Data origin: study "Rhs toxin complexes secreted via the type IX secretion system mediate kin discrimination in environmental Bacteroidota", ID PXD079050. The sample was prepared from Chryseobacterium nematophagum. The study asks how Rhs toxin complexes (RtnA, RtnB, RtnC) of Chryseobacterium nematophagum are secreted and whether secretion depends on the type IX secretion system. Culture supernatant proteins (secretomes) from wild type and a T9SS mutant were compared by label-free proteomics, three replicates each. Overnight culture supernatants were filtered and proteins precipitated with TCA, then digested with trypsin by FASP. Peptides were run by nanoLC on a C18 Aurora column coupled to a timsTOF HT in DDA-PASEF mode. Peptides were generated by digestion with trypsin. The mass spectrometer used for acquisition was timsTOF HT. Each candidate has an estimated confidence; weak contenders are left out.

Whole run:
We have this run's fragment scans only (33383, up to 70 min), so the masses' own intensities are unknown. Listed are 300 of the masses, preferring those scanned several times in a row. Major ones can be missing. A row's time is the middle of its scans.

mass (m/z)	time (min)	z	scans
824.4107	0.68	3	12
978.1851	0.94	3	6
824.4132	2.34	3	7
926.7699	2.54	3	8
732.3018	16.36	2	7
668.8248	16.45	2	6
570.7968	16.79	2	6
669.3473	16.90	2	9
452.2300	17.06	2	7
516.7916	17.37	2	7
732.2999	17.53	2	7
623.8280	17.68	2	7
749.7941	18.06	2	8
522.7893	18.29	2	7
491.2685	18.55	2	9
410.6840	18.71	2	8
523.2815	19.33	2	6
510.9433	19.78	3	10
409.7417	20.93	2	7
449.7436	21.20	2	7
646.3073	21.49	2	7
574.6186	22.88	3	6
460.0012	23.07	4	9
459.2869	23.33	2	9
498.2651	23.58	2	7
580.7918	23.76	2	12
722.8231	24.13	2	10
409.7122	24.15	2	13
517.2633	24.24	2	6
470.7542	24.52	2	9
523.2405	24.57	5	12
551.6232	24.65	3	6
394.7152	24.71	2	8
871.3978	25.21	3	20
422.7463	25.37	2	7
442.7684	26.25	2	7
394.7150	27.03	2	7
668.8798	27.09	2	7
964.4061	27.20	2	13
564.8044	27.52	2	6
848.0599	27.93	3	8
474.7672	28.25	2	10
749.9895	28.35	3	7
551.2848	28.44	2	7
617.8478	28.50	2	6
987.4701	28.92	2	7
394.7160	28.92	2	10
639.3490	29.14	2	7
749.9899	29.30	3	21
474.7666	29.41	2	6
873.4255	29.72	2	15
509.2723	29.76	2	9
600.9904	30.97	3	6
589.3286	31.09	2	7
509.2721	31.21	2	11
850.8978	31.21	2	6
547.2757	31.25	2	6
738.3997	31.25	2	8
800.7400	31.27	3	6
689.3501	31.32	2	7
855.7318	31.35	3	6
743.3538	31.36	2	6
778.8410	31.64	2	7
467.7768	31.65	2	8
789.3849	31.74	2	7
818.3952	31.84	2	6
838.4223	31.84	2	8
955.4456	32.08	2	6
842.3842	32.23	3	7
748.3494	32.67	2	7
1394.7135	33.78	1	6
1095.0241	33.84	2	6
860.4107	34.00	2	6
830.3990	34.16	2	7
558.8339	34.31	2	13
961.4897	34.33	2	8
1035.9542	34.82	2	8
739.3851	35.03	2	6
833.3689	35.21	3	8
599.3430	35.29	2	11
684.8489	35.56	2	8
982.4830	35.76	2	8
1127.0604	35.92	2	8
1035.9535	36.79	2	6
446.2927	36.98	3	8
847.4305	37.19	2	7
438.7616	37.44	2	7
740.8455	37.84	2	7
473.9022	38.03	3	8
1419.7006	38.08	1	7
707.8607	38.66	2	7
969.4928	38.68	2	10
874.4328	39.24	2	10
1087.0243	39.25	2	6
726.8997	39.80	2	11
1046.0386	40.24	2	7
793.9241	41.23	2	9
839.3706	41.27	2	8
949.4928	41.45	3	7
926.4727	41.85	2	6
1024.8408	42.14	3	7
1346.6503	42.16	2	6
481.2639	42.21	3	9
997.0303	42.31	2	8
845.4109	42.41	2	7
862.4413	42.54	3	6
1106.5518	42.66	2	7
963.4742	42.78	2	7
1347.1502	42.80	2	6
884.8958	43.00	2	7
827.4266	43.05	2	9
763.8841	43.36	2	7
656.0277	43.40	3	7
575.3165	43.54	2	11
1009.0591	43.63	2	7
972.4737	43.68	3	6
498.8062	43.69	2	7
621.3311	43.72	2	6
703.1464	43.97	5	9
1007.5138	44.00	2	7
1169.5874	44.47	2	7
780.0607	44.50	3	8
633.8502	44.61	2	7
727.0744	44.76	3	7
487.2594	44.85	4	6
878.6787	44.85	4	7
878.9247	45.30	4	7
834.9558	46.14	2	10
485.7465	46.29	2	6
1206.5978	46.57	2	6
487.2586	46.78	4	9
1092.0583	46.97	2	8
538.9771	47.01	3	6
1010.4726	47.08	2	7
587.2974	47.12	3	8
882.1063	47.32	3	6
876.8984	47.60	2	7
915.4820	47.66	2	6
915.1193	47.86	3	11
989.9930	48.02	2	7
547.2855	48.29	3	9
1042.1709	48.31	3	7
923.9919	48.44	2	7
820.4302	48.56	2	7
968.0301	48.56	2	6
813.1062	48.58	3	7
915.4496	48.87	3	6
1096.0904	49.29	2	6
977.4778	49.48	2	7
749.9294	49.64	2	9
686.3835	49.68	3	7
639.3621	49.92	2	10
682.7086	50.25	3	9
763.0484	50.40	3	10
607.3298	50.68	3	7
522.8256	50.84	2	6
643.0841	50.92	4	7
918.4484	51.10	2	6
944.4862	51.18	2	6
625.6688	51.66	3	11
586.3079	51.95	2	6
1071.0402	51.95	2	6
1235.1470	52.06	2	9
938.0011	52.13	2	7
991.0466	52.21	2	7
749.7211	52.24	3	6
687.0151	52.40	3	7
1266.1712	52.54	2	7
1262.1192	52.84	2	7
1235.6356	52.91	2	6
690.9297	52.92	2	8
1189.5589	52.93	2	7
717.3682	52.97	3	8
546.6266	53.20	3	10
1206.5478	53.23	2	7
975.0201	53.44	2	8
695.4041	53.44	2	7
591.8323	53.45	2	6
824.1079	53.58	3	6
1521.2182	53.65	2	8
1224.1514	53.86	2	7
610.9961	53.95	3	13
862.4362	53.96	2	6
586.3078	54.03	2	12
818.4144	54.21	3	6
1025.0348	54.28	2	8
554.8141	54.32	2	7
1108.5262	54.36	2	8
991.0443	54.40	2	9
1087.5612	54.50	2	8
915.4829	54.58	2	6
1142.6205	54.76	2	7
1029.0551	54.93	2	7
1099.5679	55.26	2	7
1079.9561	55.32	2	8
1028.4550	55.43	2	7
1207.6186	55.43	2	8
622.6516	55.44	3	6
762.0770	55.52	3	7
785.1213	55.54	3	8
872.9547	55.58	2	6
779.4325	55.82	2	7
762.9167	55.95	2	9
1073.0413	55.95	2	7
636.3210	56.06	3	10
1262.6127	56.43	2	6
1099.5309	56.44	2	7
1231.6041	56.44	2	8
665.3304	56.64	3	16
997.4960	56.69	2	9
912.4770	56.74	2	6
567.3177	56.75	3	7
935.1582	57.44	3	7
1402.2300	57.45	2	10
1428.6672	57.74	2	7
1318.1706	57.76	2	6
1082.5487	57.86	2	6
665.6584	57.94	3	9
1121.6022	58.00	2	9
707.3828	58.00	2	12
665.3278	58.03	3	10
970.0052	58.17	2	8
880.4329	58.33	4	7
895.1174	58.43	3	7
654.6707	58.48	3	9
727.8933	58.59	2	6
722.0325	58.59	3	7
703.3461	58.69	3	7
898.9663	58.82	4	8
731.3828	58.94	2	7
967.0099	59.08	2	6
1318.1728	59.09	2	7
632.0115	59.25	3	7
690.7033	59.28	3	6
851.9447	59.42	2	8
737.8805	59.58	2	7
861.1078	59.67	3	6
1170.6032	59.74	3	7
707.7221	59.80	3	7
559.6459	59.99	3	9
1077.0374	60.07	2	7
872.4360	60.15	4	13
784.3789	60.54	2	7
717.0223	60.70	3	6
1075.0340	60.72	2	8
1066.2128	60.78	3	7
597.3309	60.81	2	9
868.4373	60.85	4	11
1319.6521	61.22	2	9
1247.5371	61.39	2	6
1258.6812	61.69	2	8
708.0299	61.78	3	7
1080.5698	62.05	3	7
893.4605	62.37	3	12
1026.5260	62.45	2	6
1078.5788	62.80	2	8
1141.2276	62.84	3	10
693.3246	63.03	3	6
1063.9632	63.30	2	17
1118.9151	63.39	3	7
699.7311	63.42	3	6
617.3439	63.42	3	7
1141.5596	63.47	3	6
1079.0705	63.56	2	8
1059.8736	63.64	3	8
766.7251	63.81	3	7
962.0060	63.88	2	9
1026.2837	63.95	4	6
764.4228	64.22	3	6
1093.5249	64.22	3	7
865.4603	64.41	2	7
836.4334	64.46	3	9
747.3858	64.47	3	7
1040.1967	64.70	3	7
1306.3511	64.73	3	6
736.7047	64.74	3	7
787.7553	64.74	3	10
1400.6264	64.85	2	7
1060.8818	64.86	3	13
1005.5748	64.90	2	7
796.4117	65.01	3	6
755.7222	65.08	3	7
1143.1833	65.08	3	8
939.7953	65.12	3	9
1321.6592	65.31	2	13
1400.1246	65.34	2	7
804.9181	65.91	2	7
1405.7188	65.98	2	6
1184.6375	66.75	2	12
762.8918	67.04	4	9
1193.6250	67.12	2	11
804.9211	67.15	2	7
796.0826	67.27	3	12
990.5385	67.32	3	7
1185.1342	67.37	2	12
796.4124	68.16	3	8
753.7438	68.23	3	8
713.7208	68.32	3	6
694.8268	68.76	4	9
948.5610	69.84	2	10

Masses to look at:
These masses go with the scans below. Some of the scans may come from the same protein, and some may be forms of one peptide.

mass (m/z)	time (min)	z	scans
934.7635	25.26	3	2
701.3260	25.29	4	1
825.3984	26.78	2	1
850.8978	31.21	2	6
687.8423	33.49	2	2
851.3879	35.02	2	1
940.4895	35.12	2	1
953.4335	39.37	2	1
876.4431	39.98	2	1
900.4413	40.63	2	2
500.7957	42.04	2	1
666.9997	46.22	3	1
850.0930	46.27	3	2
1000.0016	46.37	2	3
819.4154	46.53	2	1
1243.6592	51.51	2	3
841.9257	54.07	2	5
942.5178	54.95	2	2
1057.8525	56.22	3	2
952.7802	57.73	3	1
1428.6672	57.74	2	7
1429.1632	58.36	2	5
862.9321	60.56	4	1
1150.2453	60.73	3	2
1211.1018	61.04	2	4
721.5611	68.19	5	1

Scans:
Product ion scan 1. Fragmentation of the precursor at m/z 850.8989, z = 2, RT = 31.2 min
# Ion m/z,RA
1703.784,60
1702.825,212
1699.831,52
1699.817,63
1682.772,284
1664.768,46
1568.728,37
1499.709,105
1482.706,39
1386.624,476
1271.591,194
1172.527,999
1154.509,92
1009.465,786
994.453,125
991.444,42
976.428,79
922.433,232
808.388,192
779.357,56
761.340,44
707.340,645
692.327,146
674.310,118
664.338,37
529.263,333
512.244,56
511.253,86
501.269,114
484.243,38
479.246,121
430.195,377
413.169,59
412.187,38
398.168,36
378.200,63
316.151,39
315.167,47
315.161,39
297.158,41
Proposed peptide: NSIDVYSNTPMTGSSK
Chance of being right: 0.99
Runners-up: none found
Source protein: Hemin receptor (D1632_13560, A0A3M7LAW2)
Peak labels:
y4 378.200
y5 479.246
y7 707.340
y8 808.388
y9 922.433
y10 1009.465
y11 1172.527
y12 1271.591
y13 1386.624
y14 1499.709
b3 315.167
b4 430.195
b5 529.263
b6 692.327
b7 779.357
b9 994.453
y11-H2O 1154.509
y15-H2O 1568.728
b3-H2O 297.158
b4-H2O 412.187
b4-NH3 413.169
b5-H2O 511.253
b6-H2O 674.310
a5 501.269
SID internal 316.151

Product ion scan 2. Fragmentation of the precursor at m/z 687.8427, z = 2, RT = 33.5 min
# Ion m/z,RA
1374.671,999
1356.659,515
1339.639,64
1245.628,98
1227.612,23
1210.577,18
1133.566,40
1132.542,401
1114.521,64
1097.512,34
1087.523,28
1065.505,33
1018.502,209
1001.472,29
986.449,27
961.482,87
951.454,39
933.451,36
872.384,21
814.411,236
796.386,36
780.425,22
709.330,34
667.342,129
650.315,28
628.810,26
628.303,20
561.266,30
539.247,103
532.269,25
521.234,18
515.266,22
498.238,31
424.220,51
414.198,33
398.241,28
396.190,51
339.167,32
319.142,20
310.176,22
Proposed peptide: ELNGFFKDNYK
Chance of being right: 0.99
Runners-up: none found
Source protein: Hemin receptor (D1632_13560, A0A3M7LAW2)
Peak labels:
y2 310.176
y3 424.220
y4 539.247
y5 667.342
y6 814.411
y7 961.482
y8 1018.502
y9 1132.542
y10 1245.628
b4 414.198
b5 561.266
b8 951.454
b9 1065.505
y4-H2O 521.234
y5-NH3 650.315
y8-NH3 1001.472
y10-H2O 1227.612
b3-H2O 339.167
b4-H2O 396.190
b8-H2O 933.451
p 1374.671
NGF internal 319.142

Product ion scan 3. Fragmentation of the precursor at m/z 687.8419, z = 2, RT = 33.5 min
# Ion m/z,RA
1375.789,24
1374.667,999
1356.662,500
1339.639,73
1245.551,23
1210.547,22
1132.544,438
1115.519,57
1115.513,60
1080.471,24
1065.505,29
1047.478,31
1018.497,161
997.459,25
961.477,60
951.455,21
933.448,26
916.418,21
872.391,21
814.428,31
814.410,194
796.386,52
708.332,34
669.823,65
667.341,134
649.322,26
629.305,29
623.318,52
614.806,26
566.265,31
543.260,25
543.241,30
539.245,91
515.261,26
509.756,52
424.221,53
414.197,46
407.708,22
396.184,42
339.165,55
The same precursor as scan 2 and at about the same time. Shared peaks include scan 2's b9, y3, y4, y5, y6, y7, y8 and y9.
Proposed peptide: ELNGFFKDNYK
Chance of being right: 0.99
Runners-up: none found
Source protein: Hemin receptor (D1632_13560, A0A3M7LAW2)
Peak labels:
y3 424.221
y4 539.245
y5 667.341
y6 814.410
y6++ 407.708
y7 961.477
y8 1018.497
y8++ 509.756
y9 1132.544
y10++ 623.318
b4 414.197
b6 708.332
b8 951.455
b9 1065.505
y5-H2O 649.322
y9-NH3 1115.513
y10-NH3++ 614.806
b3-H2O 339.165
b4-H2O 396.184
b5-H2O 543.260
b8-H2O 933.448
b9-H2O 1047.478
b10-H2O 1210.547
p 1374.667

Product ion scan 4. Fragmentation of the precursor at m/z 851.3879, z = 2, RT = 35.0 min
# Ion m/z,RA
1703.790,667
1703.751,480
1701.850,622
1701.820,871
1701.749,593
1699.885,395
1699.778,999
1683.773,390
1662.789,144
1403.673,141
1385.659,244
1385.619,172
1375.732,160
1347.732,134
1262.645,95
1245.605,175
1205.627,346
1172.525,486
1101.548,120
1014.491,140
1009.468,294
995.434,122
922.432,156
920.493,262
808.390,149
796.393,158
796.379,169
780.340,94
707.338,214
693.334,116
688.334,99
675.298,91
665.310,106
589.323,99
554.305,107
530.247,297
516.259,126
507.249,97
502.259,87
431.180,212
Against scan 1, this peptide measures about 0.98 Da heavier. The peaks in common include scan 1's y7, y8, y9, y10 and y11. Moved by the same mass: scan 1's b4 to 431.180, b5 to 530.247, b7 to 780.340, b9 to 995.434.
Proposed peptide: N(+0.98)SIDVYSNTPMTGSSK
Chance of being right: 0.85
Runners-up: none found
Source protein: Hemin receptor (D1632_13560, A0A3M7LAW2)
Peak labels:
y7 707.338
y8 808.390
y9 922.432
y10 1009.468
y11 1172.525
b4 431.180
b5 530.247
b7 780.340
b9 995.434
b6-H2O 675.298

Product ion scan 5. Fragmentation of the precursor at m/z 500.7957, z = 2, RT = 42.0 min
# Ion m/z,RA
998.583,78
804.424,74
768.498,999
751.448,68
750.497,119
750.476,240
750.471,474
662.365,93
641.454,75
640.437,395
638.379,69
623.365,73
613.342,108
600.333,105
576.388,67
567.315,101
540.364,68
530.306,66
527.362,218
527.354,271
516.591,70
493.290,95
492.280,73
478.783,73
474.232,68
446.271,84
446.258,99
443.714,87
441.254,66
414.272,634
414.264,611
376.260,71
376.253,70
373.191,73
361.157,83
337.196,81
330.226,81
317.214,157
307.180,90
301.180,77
Proposed peptide: TMQLLPGIK
Chance of being right: 0.99
Runners-up: none found
Source protein: TonB-dependent receptor (D1631_03615, A0A3M7TC86)
Peak labels:
y3 317.214
y4 414.272
y5 527.354
y6 640.437
y7 768.498
b3 361.157
b4 474.232
p-NH3++ 492.280
MQL internal 373.191

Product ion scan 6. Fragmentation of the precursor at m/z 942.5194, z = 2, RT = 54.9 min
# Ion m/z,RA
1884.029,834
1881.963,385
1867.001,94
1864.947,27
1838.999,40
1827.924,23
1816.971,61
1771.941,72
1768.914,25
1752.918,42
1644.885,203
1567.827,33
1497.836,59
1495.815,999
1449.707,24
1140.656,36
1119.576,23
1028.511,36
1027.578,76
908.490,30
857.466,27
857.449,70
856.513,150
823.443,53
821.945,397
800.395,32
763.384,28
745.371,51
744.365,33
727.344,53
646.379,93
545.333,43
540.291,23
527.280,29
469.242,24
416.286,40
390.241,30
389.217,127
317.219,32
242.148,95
Proposed peptide: IQFPSGNIGNPITEVIGK
Chance of being right: 0.99
Runners-up: none found
Source protein: Alkaline phosphatase family protein (D1632_07150, A0A3M7LBP6)
Peak labels:
y3 317.219
y4 416.286
y5 545.333
y6 646.379
y8 856.513
y10 1027.578
y11 1140.656
y15 1495.815
y16++ 821.945
b2 242.148
b3 389.217
b7 744.365
b8 857.449
b10 1028.511
b15 1567.827
y17-H2O 1752.918
b4-NH3 469.242
b7-NH3 727.344
p 1884.029

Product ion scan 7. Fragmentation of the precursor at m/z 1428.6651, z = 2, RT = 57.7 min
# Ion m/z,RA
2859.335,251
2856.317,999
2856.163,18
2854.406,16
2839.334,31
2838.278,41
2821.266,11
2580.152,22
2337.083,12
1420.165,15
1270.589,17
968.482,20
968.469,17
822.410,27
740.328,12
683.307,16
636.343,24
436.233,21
Proposed peptide: LYNEYGLNSQSSMVSDVFGESINFR
Chance of being right: 0.90
Runners-up: none found
Source protein: Hemin receptor (D1632_13560, A0A3M7LAW2)
Peak labels:
y3 436.233
y5 636.343
y7 822.410
y11 1270.589
y21 2337.083
y23 2580.152
b5 683.307
b6 740.328
p-NH3++ 1420.165
p 2856.317

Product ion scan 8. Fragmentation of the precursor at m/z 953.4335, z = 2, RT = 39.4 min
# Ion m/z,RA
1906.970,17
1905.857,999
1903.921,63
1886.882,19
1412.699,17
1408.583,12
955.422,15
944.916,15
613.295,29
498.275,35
Proposed peptide: YSEDADVDRELN(+0.98)GFFK
Chance of being right: 0.60
Runners-up: none found
Source protein: Hemin receptor (D1632_13560, A0A3M7LAW2), if the peptide is right
Peak labels:
y4 498.275
y5 613.295
b12 1408.583
p-NH3++ 944.916
p 1905.857

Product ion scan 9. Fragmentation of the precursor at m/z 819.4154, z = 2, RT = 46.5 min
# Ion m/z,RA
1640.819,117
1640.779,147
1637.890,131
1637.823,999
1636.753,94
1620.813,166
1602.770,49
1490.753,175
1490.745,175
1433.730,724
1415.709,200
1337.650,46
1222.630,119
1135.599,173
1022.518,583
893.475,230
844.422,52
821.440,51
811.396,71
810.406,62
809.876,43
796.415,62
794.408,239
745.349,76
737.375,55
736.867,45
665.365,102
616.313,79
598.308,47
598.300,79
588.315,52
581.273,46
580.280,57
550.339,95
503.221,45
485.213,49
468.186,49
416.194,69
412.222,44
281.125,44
Proposed peptide: FGPNSIEVEDVYLR
Chance of being right: 0.99
Runners-up: none found
Source protein: Alkaline phosphatase family protein (D1632_07150, A0A3M7LBP6)
Peak labels:
y4 550.339
y5 665.365
y6 794.408
y7 893.475
y8 1022.518
y9 1135.599
y10 1222.630
y12 1433.730
y13 1490.745
b4 416.194
b5 503.221
b6 616.313
b7 745.349
b8 844.422
y12-H2O 1415.709
y13-H2O++ 736.867
y13-NH3++ 737.375
b5-H2O 485.213
b6-H2O 598.300
a6 588.315
p-H2O++ 810.406
p 1637.823
PNSI internal 412.222

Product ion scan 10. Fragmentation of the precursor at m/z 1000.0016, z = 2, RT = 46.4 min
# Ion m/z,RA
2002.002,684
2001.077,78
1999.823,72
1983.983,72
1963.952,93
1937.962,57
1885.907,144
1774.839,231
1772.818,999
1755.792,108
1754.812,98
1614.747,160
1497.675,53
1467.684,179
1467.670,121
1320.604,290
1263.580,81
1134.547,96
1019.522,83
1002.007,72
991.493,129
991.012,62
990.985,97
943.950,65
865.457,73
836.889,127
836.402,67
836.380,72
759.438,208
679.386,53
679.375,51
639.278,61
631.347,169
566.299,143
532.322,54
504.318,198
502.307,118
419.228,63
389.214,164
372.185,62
Proposed peptide: ILTGFFGEDMEKEINQK
Chance of being right: 0.99
Runners-up: none found
Source protein: Alkaline phosphatase family protein (D1632_07150, A0A3M7LBP6)
Peak labels:
y3 389.214
y4 502.307
y5 631.347
y6 759.438
y8 1019.522
y9 1134.547
y10 1263.580
y11 1320.604
y12 1467.684
y13 1614.747
y14++ 836.380
y15 1772.818
y16 1885.907
b5 532.322
b6 679.386
b8 865.457
b13 1497.675
y3-NH3 372.185
y15-H2O 1754.812
y15-NH3 1755.792
a5 504.318
p-H2O++ 990.985
p-NH3++ 991.493
LTGF internal 419.228
y14++ M+1 836.889

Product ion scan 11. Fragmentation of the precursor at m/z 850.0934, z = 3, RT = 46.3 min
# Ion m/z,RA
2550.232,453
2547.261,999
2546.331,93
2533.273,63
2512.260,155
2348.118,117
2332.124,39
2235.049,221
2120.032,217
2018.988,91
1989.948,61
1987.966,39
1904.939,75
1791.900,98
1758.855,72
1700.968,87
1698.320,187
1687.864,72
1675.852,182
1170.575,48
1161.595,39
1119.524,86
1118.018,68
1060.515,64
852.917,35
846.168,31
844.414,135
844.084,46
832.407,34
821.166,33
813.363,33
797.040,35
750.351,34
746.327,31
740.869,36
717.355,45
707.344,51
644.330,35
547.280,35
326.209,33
Proposed peptide: SLLDTNNN(+0.98)PVTGNLTYLGHAYNR
Chance of being right: 0.30
Runners-up: SLLDTNN(+0.98)NPVTGNLTYLGHAYNR, 0.25; SLLDTNNNPVTGN(+0.98)LTYLGHAYNR, 0.20
Positional isomers that this scan does not fully resolve.
Source protein: Hemin receptor (D1632_13560, A0A3M7LAW2), if the peptide is right
Peak labels for the first candidate:
y6 717.355
y15 1675.852
y17 1904.939
y18 2018.988
y19 2120.032
y19++ 1060.515
y20 2235.049
y20++ 1118.018
y21 2348.118
b6 644.330
b11 1170.575
p-H2O+++ 844.084
p-NH3+++ 844.414

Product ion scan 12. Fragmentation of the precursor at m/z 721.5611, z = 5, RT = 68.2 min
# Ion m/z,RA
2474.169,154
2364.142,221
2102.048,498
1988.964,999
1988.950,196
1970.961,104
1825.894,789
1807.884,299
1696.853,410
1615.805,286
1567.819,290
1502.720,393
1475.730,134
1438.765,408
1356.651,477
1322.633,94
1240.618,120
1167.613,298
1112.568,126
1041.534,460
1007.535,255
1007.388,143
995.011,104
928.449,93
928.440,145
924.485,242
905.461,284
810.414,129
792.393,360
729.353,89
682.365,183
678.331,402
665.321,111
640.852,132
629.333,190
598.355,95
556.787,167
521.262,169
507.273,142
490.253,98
Proposed peptide: KSHHFYGALAQDFLYEEEGTLKDLEHQIER
Chance of being right: 0.99
Runners-up: none found
Source protein: CBS domain-containing protein (D1631_02905, A0A3M7TBY8)
Peak labels:
y5 682.365
y7 924.485
y9 1167.613
y10++ 640.852
y12 1438.765
y13 1567.819
y14 1696.853
y15 1825.894
y16 1988.950
y17 2102.048
y19 2364.142
b4 490.253
b8 928.440
b9 1041.534
b9++ 521.262
b10 1112.568
b10++ 556.787
b11 1240.618
b12++ 678.331
b13 1502.720
b14 1615.805
y15-H2O 1807.884
y16-H2O 1970.961
y20-H2O 2474.169

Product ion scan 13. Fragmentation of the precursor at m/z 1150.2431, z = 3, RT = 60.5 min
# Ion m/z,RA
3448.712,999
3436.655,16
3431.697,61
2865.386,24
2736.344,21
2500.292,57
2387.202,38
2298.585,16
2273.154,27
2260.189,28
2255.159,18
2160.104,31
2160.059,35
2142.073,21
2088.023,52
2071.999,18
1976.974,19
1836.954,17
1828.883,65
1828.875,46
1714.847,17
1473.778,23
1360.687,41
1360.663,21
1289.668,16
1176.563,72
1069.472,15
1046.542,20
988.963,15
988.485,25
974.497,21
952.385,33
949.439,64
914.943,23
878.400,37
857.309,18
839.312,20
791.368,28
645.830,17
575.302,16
Proposed peptide: LAEASIEGEKLGDDAITDFLAINLASTDYAGHK
Chance of being right: 0.90
Runners-up: none found
Source protein: Alkaline phosphatase family protein (D1632_07150, A0A3M7LBP6)
Peak labels:
y7 791.368
y8 878.400
y9 949.439
y11 1176.563
y13 1360.687
y14 1473.778
b18 1828.883
b18++ 914.943
b19++ 988.485
b21 2160.059
b22 2273.154
b23 2387.202
b24 2500.292
b20-NH3 2071.999
b21-H2O 2142.073
b22-H2O 2255.159
p 3448.712

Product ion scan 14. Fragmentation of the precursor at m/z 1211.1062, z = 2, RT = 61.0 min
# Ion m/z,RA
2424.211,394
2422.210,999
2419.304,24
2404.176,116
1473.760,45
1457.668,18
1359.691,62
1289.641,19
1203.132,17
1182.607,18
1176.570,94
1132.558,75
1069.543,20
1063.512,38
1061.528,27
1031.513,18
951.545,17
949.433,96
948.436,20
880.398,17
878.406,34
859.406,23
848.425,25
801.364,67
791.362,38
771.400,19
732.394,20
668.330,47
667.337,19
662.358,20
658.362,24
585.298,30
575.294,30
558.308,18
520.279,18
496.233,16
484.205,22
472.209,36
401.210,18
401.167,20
Relative to scan 13, the neutral mass is about 1027.51 Da lighter. Shared peaks include scan 13's y7, y8, y9, y11 and y14. Shifted by that mass: that scan's b18 to 801.364 (b8 here), b21 to 1132.558 (b11 here), b23 to 1359.691 (b13 here).
Proposed peptide: LGDDAITDFLAINLASTDYAGHK
Chance of being right: 0.99
Runners-up: none found
Source protein: Alkaline phosphatase family protein (D1632_07150, A0A3M7LBP6)
Peak labels:
y5 575.294
y7 791.362
y8 878.406
y9 949.433
y11 1176.570
y12 1289.641
y14 1473.760
b4 401.167
b5 472.209
b6 585.298
b8 801.364
b9 948.436
b10 1061.528
b11 1132.558
b13 1359.691
b7-H2O 668.330

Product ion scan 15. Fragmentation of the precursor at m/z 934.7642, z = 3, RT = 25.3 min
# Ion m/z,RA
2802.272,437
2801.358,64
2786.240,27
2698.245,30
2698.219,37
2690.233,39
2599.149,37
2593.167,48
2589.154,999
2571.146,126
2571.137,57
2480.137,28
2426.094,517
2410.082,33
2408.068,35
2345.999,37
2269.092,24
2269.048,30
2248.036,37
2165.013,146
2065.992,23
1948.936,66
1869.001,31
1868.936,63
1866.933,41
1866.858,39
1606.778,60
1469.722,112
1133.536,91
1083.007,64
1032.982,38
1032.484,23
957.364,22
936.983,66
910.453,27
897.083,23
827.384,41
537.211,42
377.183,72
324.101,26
Proposed peptide: NVYC(+57.02)TTDENVHPVGTTSVESGSHSPK
Chance of being right: 0.90
Runners-up: none found
Source protein: Alkaline phosphatase family protein (D1632_07150, A0A3M7LBP6)
Peak labels:
y15 1469.722
y16 1606.778
y18++ 910.453
y19 1948.936
y20++ 1032.484
y21 2165.013
y21++ 1083.007
y22++ 1133.536
y23 2426.094
y24 2589.154
b3 377.183
b4 537.211
y22-H2O 2248.036
y23-H2O 2408.068
y24-H2O 2571.137
p 2802.272
YC(+57.02) internal 324.101
y20++ M+1 1032.982

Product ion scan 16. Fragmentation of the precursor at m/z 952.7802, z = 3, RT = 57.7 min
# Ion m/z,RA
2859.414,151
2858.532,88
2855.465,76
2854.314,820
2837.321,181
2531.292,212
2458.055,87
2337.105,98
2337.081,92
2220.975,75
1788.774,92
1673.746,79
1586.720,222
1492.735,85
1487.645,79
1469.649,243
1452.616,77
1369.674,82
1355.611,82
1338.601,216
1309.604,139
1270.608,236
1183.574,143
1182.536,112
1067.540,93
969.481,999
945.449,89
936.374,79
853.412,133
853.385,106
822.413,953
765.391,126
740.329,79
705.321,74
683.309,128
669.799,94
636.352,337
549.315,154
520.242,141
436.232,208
Same neutral mass as scan 7, at another charge and at about the same time. Recurring here: that scan's b5, b6, y3, y5, y7, y11 and y21.
Proposed peptide: LYNEYGLNSQSSMVSDVFGESINFR
Chance of being right: 0.99
Runners-up: none found
Source protein: Hemin receptor (D1632_13560, A0A3M7LAW2)
Peak labels:
y3 436.232
y4 549.315
y5 636.352
y6 765.391
y7 822.413
y8 969.481
y10 1183.574
y11 1270.608
y12 1369.674
y17++ 945.449
y21 2337.081
b4 520.242
b5 683.309
b6 740.329
b7 853.412
b10 1182.536
b13 1487.645
b14 1586.720
b15 1673.746
b16 1788.774
b20 2220.975
b12-H2O 1338.601
b13-H2O 1469.649

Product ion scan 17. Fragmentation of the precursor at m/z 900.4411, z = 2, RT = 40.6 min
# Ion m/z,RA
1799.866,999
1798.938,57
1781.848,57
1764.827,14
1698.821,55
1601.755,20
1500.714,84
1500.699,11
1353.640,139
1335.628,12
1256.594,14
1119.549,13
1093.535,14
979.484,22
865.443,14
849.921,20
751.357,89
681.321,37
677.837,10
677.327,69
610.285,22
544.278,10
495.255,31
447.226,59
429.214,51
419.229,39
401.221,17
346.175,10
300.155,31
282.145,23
Proposed peptide: TPTFPYNNLAADYNAK
Chance of being right: 0.99
Runners-up: none found
Source protein: Alkaline phosphatase family protein (D1632_07150, A0A3M7LBP6)
Peak labels:
y4 495.255
y5 610.285
y6 681.321
y8 865.443
y9 979.484
y10 1093.535
y11 1256.594
y12 1353.640
y12++ 677.327
y13 1500.714
y14 1601.755
y15 1698.821
y15++ 849.921
b3 300.155
b4 447.226
b5 544.278
b10 1119.549
y12-H2O 1335.628
b3-H2O 282.145
b4-H2O 429.214
a4 419.229
p 1799.866
PTF internal 346.175

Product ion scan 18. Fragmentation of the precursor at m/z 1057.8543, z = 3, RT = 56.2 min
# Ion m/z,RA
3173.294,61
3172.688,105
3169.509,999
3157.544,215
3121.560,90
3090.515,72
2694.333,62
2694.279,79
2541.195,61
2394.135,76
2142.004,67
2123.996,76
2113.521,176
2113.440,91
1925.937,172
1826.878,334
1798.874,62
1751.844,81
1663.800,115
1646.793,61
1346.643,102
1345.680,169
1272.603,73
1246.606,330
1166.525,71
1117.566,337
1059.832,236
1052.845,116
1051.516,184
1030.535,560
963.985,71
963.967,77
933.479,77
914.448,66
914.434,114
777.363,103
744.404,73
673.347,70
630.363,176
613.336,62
Proposed peptide: FLNVGVNFSNQSIENYVESPGNGNIMISK
Chance of being right: 0.90
Runners-up: none found
Source protein: Hemin receptor (D1632_13560, A0A3M7LAW2)
Peak labels:
y9 933.479
y10 1030.535
y11 1117.566
y12 1246.606
y13 1345.680
y13++ 673.347
y16 1751.844
b6 630.363
b7 744.404
b15 1663.800
b16 1826.878
b17 1925.937
b19 2142.004
b25 2694.279
b6-NH3 613.336
b15-NH3 1646.793
b19-H2O 2123.996
a16 1798.874

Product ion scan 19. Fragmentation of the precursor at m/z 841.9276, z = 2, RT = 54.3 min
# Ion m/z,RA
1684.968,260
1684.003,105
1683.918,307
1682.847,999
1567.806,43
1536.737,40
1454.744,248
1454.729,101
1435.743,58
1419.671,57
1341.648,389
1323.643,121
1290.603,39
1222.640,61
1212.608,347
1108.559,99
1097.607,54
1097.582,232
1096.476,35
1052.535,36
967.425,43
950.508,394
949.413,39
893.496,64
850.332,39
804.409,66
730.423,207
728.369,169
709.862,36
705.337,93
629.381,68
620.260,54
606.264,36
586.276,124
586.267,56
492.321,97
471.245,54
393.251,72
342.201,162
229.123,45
Proposed peptide: DLLEDFGYTHVFVK
Chance of being right: 0.99
Runners-up: none found
Source protein: CBS domain-containing protein (D1631_02905, A0A3M7TBY8)
Peak labels:
y3 393.251
y4 492.321
y5 629.381
y6 730.423
y7 893.496
y8 950.508
y9 1097.582
y10 1212.608
y11 1341.648
y12 1454.729
y13 1567.806
b3 342.201
b4 471.245
b5 586.276
b11 1290.603
b13 1536.737
y11-H2O 1323.643
b12-H2O 1419.671
p 1682.847

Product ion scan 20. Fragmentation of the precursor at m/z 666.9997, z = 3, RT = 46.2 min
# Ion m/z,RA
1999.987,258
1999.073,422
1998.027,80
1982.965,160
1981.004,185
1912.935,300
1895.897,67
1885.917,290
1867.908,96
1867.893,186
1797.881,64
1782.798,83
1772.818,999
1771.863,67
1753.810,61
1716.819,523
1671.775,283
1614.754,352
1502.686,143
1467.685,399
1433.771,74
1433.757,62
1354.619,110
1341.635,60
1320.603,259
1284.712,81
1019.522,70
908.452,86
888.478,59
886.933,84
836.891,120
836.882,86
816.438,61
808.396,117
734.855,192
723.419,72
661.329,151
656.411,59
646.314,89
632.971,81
Same neutral mass as scan 10, at another charge and at about the same time. The peaks in common include scan 10's y8, y11, y12, y13, y15 and y16.
Proposed peptide: ILTGFFGEDMEKEINQK
Chance of being right: 0.99
Runners-up: none found
Source protein: Alkaline phosphatase family protein (D1632_07150, A0A3M7LBP6)
Peak labels:
y7 888.478
y8 1019.522
y11 1320.603
y12 1467.685
y13 1614.754
y14 1671.775
y15 1772.818
y16 1885.917
y16-H2O 1867.893
p-NH3+++ 661.329

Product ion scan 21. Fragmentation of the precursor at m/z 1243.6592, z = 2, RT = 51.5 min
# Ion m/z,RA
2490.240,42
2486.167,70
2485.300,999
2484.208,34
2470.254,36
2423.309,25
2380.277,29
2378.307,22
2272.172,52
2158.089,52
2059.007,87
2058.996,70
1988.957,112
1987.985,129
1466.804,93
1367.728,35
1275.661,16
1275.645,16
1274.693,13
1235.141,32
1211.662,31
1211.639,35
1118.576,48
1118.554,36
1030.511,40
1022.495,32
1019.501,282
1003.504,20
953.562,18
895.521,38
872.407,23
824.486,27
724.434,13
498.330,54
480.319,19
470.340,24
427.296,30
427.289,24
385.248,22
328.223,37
Proposed peptide: no confident match
A peptide near this m/z would explain some peaks: TLIVAPQTAGC(+57.02)VGVVPM(+15.99)QC(+57.02)LQVK, charge 2, m/z 1243.15; its peaks: b3 328.223, b4 427.289, b5 498.330, b8 824.486, b9 895.521, y8 1019.501, y9 1118.576, b12 1211.639, b14 1367.728, b15 1466.804, y18 1987.985, y19 2059.007, y20 2158.089

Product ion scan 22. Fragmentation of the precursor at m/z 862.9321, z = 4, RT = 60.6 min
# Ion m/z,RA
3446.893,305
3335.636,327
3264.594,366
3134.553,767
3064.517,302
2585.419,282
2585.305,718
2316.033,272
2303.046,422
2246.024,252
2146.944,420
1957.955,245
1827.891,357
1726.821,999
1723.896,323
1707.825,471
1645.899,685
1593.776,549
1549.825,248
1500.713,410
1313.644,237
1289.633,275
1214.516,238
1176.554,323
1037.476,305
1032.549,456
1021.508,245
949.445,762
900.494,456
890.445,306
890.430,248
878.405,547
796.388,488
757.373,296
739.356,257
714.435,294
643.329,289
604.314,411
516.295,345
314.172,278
The same neutral mass as scan 13, at another charge and at about the same time. Shared peaks include that scan's y8, y9 and y11.
Proposed peptide: LAEASIEGEKLGDDAITDFLAINLASTDYAGHK
Chance of being right: 0.90
Runners-up: none found
Source protein: Alkaline phosphatase family protein (D1632_07150, A0A3M7LBP6)
Peak labels:
y8 878.405
y9 949.445
y11 1176.554
y12 1289.633
y29 3064.517
y31 3264.594
y32 3335.636
b3 314.172
b13 1313.644
b19-H2O 1957.955

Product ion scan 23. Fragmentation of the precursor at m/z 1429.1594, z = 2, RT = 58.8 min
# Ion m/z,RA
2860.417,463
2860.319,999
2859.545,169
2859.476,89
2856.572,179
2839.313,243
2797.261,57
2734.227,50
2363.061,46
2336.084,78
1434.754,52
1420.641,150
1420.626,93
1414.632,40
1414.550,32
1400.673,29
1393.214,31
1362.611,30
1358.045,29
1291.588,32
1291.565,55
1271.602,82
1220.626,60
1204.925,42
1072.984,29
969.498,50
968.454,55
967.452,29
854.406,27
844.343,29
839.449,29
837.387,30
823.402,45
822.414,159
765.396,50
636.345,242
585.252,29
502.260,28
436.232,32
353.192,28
Proposed peptide: LYN(+0.98)EYGLNSQSSMVSDVFGESINFR
Chance of being right: 0.25
Runners-up: LYNEYGLNSQ(+0.98)SSMVSDVFGESINFR, 0.10; LYNEYGLNSQSSMVSDVFGESINFR via the M+1 peak, 0.05; LYNEYGLN(+0.98)SQSSMVSDVFGESINFR, 0.05
Source protein: Hemin receptor (D1632_13560, A0A3M7LAW2), if the peptide is right
Peak labels for the first candidate:
y3 436.232
y5 636.345
y6 765.396
y7 822.414
y8 969.498
b7 854.406
b8 968.454
b7-NH3 837.387
p-NH3++ 1420.641

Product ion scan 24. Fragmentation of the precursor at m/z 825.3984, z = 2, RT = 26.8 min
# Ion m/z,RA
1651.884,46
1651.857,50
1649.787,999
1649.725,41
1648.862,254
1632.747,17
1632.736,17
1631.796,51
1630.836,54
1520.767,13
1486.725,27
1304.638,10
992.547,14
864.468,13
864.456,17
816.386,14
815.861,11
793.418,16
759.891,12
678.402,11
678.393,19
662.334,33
Proposed peptide: YYSDEKADLFKDR
Chance of being right: 0.90
Runners-up: none found
Source protein: CBS domain-containing protein (D1631_02905, A0A3M7TBY8)
Peak labels:
y5 678.393
y6 793.418
y7 864.456
y8 992.547
y11++ 662.334
y12 1486.725
p-H2O++ 816.386
p 1649.787

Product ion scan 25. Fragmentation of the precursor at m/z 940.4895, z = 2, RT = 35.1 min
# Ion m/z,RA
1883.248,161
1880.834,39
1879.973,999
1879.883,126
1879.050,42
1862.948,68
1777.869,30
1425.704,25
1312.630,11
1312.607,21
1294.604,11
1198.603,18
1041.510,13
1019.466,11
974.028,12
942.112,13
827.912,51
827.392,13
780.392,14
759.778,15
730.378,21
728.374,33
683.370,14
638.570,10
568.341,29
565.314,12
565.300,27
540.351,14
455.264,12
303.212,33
Proposed peptide: LINNIDNNQIYFDRK
Chance of being right: 0.90
Runners-up: none found
Source protein: Alkaline phosphatase family protein (D1632_07150, A0A3M7LBP6)
Peak labels:
y2 303.212
y4 565.314
y5 728.374
y10 1312.630
y11 1425.704
y13++ 827.392
b4 455.264
b5 568.341
b6 683.370
y10-H2O 1294.604
b7-NH3 780.392
a5 540.351

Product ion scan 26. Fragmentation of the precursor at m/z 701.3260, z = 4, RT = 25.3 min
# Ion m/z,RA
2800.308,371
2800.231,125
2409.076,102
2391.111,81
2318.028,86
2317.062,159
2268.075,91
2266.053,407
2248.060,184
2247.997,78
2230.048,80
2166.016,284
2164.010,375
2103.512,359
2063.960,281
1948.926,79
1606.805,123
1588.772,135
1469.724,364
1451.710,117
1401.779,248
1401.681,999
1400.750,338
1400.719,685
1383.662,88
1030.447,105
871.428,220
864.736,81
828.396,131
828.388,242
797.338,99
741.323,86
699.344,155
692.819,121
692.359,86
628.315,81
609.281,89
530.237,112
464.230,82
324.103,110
Same neutral mass as scan 15, at another charge and at about the same time. The peaks in common include scan 15's y15, y16 and y19.
Proposed peptide: NVYC(+57.02)TTDENVHPVGTTSVESGSHSPK
Chance of being right: 0.90
Runners-up: none found
Source protein: Alkaline phosphatase family protein (D1632_07150, A0A3M7LBP6)
Peak labels:
y7 699.344
y8 828.388
y9++ 464.230
y15 1469.724
y16 1606.805
y19 1948.926
y20 2063.960
y22 2266.053
b21 2247.997
y15-H2O 1451.710
y16-H2O 1588.772
y22-H2O 2248.060
y23-NH3 2409.076
b22-NH3 2318.028

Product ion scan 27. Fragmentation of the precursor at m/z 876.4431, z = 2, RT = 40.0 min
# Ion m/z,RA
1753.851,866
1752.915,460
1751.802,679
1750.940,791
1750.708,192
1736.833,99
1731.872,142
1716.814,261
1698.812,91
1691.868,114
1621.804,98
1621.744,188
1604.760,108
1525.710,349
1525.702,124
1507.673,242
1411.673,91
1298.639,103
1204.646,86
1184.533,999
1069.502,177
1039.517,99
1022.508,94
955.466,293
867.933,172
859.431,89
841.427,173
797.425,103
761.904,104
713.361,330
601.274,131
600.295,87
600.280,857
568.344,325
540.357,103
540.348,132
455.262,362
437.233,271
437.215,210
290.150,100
Against scan 25, this peptide measures about 128.09 Da lighter. Shared peaks include scan 25's b4 and b5. Moved by the same mass: scan 25's y4 to 437.215 (y3 here), y5 to 600.280 (y4 here), y10 to 1184.533 (y9 here).
Proposed peptide: LINNIDNNQIYFDR
Chance of being right: 0.99
Runners-up: none found
Source protein: Alkaline phosphatase family protein (D1632_07150, A0A3M7LBP6)
Peak labels:
y2 290.150
y3 437.215
y4 600.280
y5 713.361
y6 841.427
y7 955.466
y8 1069.502
y9 1184.533
y11 1411.673
y12 1525.702
b4 455.262
b5 568.344
b7 797.425
b9 1039.517
y12-H2O 1507.673
y13-NH3 1621.744
b9-NH3 1022.508
b11-NH3 1298.639
a5 540.348
p-NH3++ 867.933

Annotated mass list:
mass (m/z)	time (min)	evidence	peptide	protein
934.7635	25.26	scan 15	NVYC(+57.02)TTDENVHPVGTTSVESGSHSPK	Alkaline phosphatase family protein (A0A3M7LBP6)
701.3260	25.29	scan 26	NVYC(+57.02)TTDENVHPVGTTSVESGSHSPK	Alkaline phosphatase family protein (A0A3M7LBP6)
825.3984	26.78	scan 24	YYSDEKADLFKDR	CBS domain-containing protein (A0A3M7TBY8)
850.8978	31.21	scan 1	NSIDVYSNTPMTGSSK	Hemin receptor (A0A3M7LAW2)
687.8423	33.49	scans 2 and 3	ELNGFFKDNYK	Hemin receptor (A0A3M7LAW2)
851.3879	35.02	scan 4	N(+0.98)SIDVYSNTPMTGSSK	Hemin receptor (A0A3M7LAW2)
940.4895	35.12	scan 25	LINNIDNNQIYFDRK	Alkaline phosphatase family protein (A0A3M7LBP6)
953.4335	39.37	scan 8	YSEDADVDRELN(+0.98)GFFK (uncertain)	Hemin receptor (A0A3M7LAW2), if the peptide is right
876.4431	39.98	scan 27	LINNIDNNQIYFDR	Alkaline phosphatase family protein (A0A3M7LBP6)
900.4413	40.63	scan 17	TPTFPYNNLAADYNAK	Alkaline phosphatase family protein (A0A3M7LBP6)
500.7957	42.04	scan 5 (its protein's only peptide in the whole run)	TMQLLPGIK	TonB-dependent receptor (A0A3M7TC86) (rests on one peptide)
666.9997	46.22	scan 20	ILTGFFGEDMEKEINQK	Alkaline phosphatase family protein (A0A3M7LBP6)
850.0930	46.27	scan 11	SLLDTNNN(+0.98)PVTGNLTYLGHAYNR (only a guess)	Hemin receptor (A0A3M7LAW2), if the peptide is right
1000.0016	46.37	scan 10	ILTGFFGEDMEKEINQK	Alkaline phosphatase family protein (A0A3M7LBP6)
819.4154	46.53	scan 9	FGPNSIEVEDVYLR	Alkaline phosphatase family protein (A0A3M7LBP6)
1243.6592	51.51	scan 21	unlabelled	-
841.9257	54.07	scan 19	DLLEDFGYTHVFVK	CBS domain-containing protein (A0A3M7TBY8)
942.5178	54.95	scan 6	IQFPSGNIGNPITEVIGK	Alkaline phosphatase family protein (A0A3M7LBP6)
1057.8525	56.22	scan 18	FLNVGVNFSNQSIENYVESPGNGNIMISK	Hemin receptor (A0A3M7LAW2)
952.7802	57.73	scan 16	LYNEYGLNSQSSMVSDVFGESINFR	Hemin receptor (A0A3M7LAW2)
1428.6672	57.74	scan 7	LYNEYGLNSQSSMVSDVFGESINFR	Hemin receptor (A0A3M7LAW2)
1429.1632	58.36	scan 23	LYN(+0.98)EYGLNSQSSMVSDVFGESINFR (only a guess)	Hemin receptor (A0A3M7LAW2), if the peptide is right
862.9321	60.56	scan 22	LAEASIEGEKLGDDAITDFLAINLASTDYAGHK	Alkaline phosphatase family protein (A0A3M7LBP6)
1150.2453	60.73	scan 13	LAEASIEGEKLGDDAITDFLAINLASTDYAGHK	Alkaline phosphatase family protein (A0A3M7LBP6)
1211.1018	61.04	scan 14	LGDDAITDFLAINLASTDYAGHK	Alkaline phosphatase family protein (A0A3M7LBP6)
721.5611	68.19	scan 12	KSHHFYGALAQDFLYEEEGTLKDLEHQIER	CBS domain-containing protein (A0A3M7TBY8)

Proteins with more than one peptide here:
- Scans 1, 2, 3, 4, 7, 16 and 18: 4 peptides of Hemin receptor (D1632_13560, A0A3M7LAW2). These scans cover residues 19-34, 115-143, 262-286 and 327-337 of its 476 residues. Scans 8, 11 and 23 may belong here too.
- Scans 6, 9, 10, 13, 14, 15, 17, 20, 22, 25, 26 and 27: 9 peptides of Alkaline phosphatase family protein (D1632_07150, A0A3M7LBP6). These scans cover residues 112-137, 248-263, 280-326, 369-385, 395-409 and 531-548 of its 548 residues.
- Scans 12, 19 and 24: 3 peptides of CBS domain-containing protein (D1631_02905, A0A3M7TBY8). These scans cover residues 25-68 and 194-206 of its 216 residues.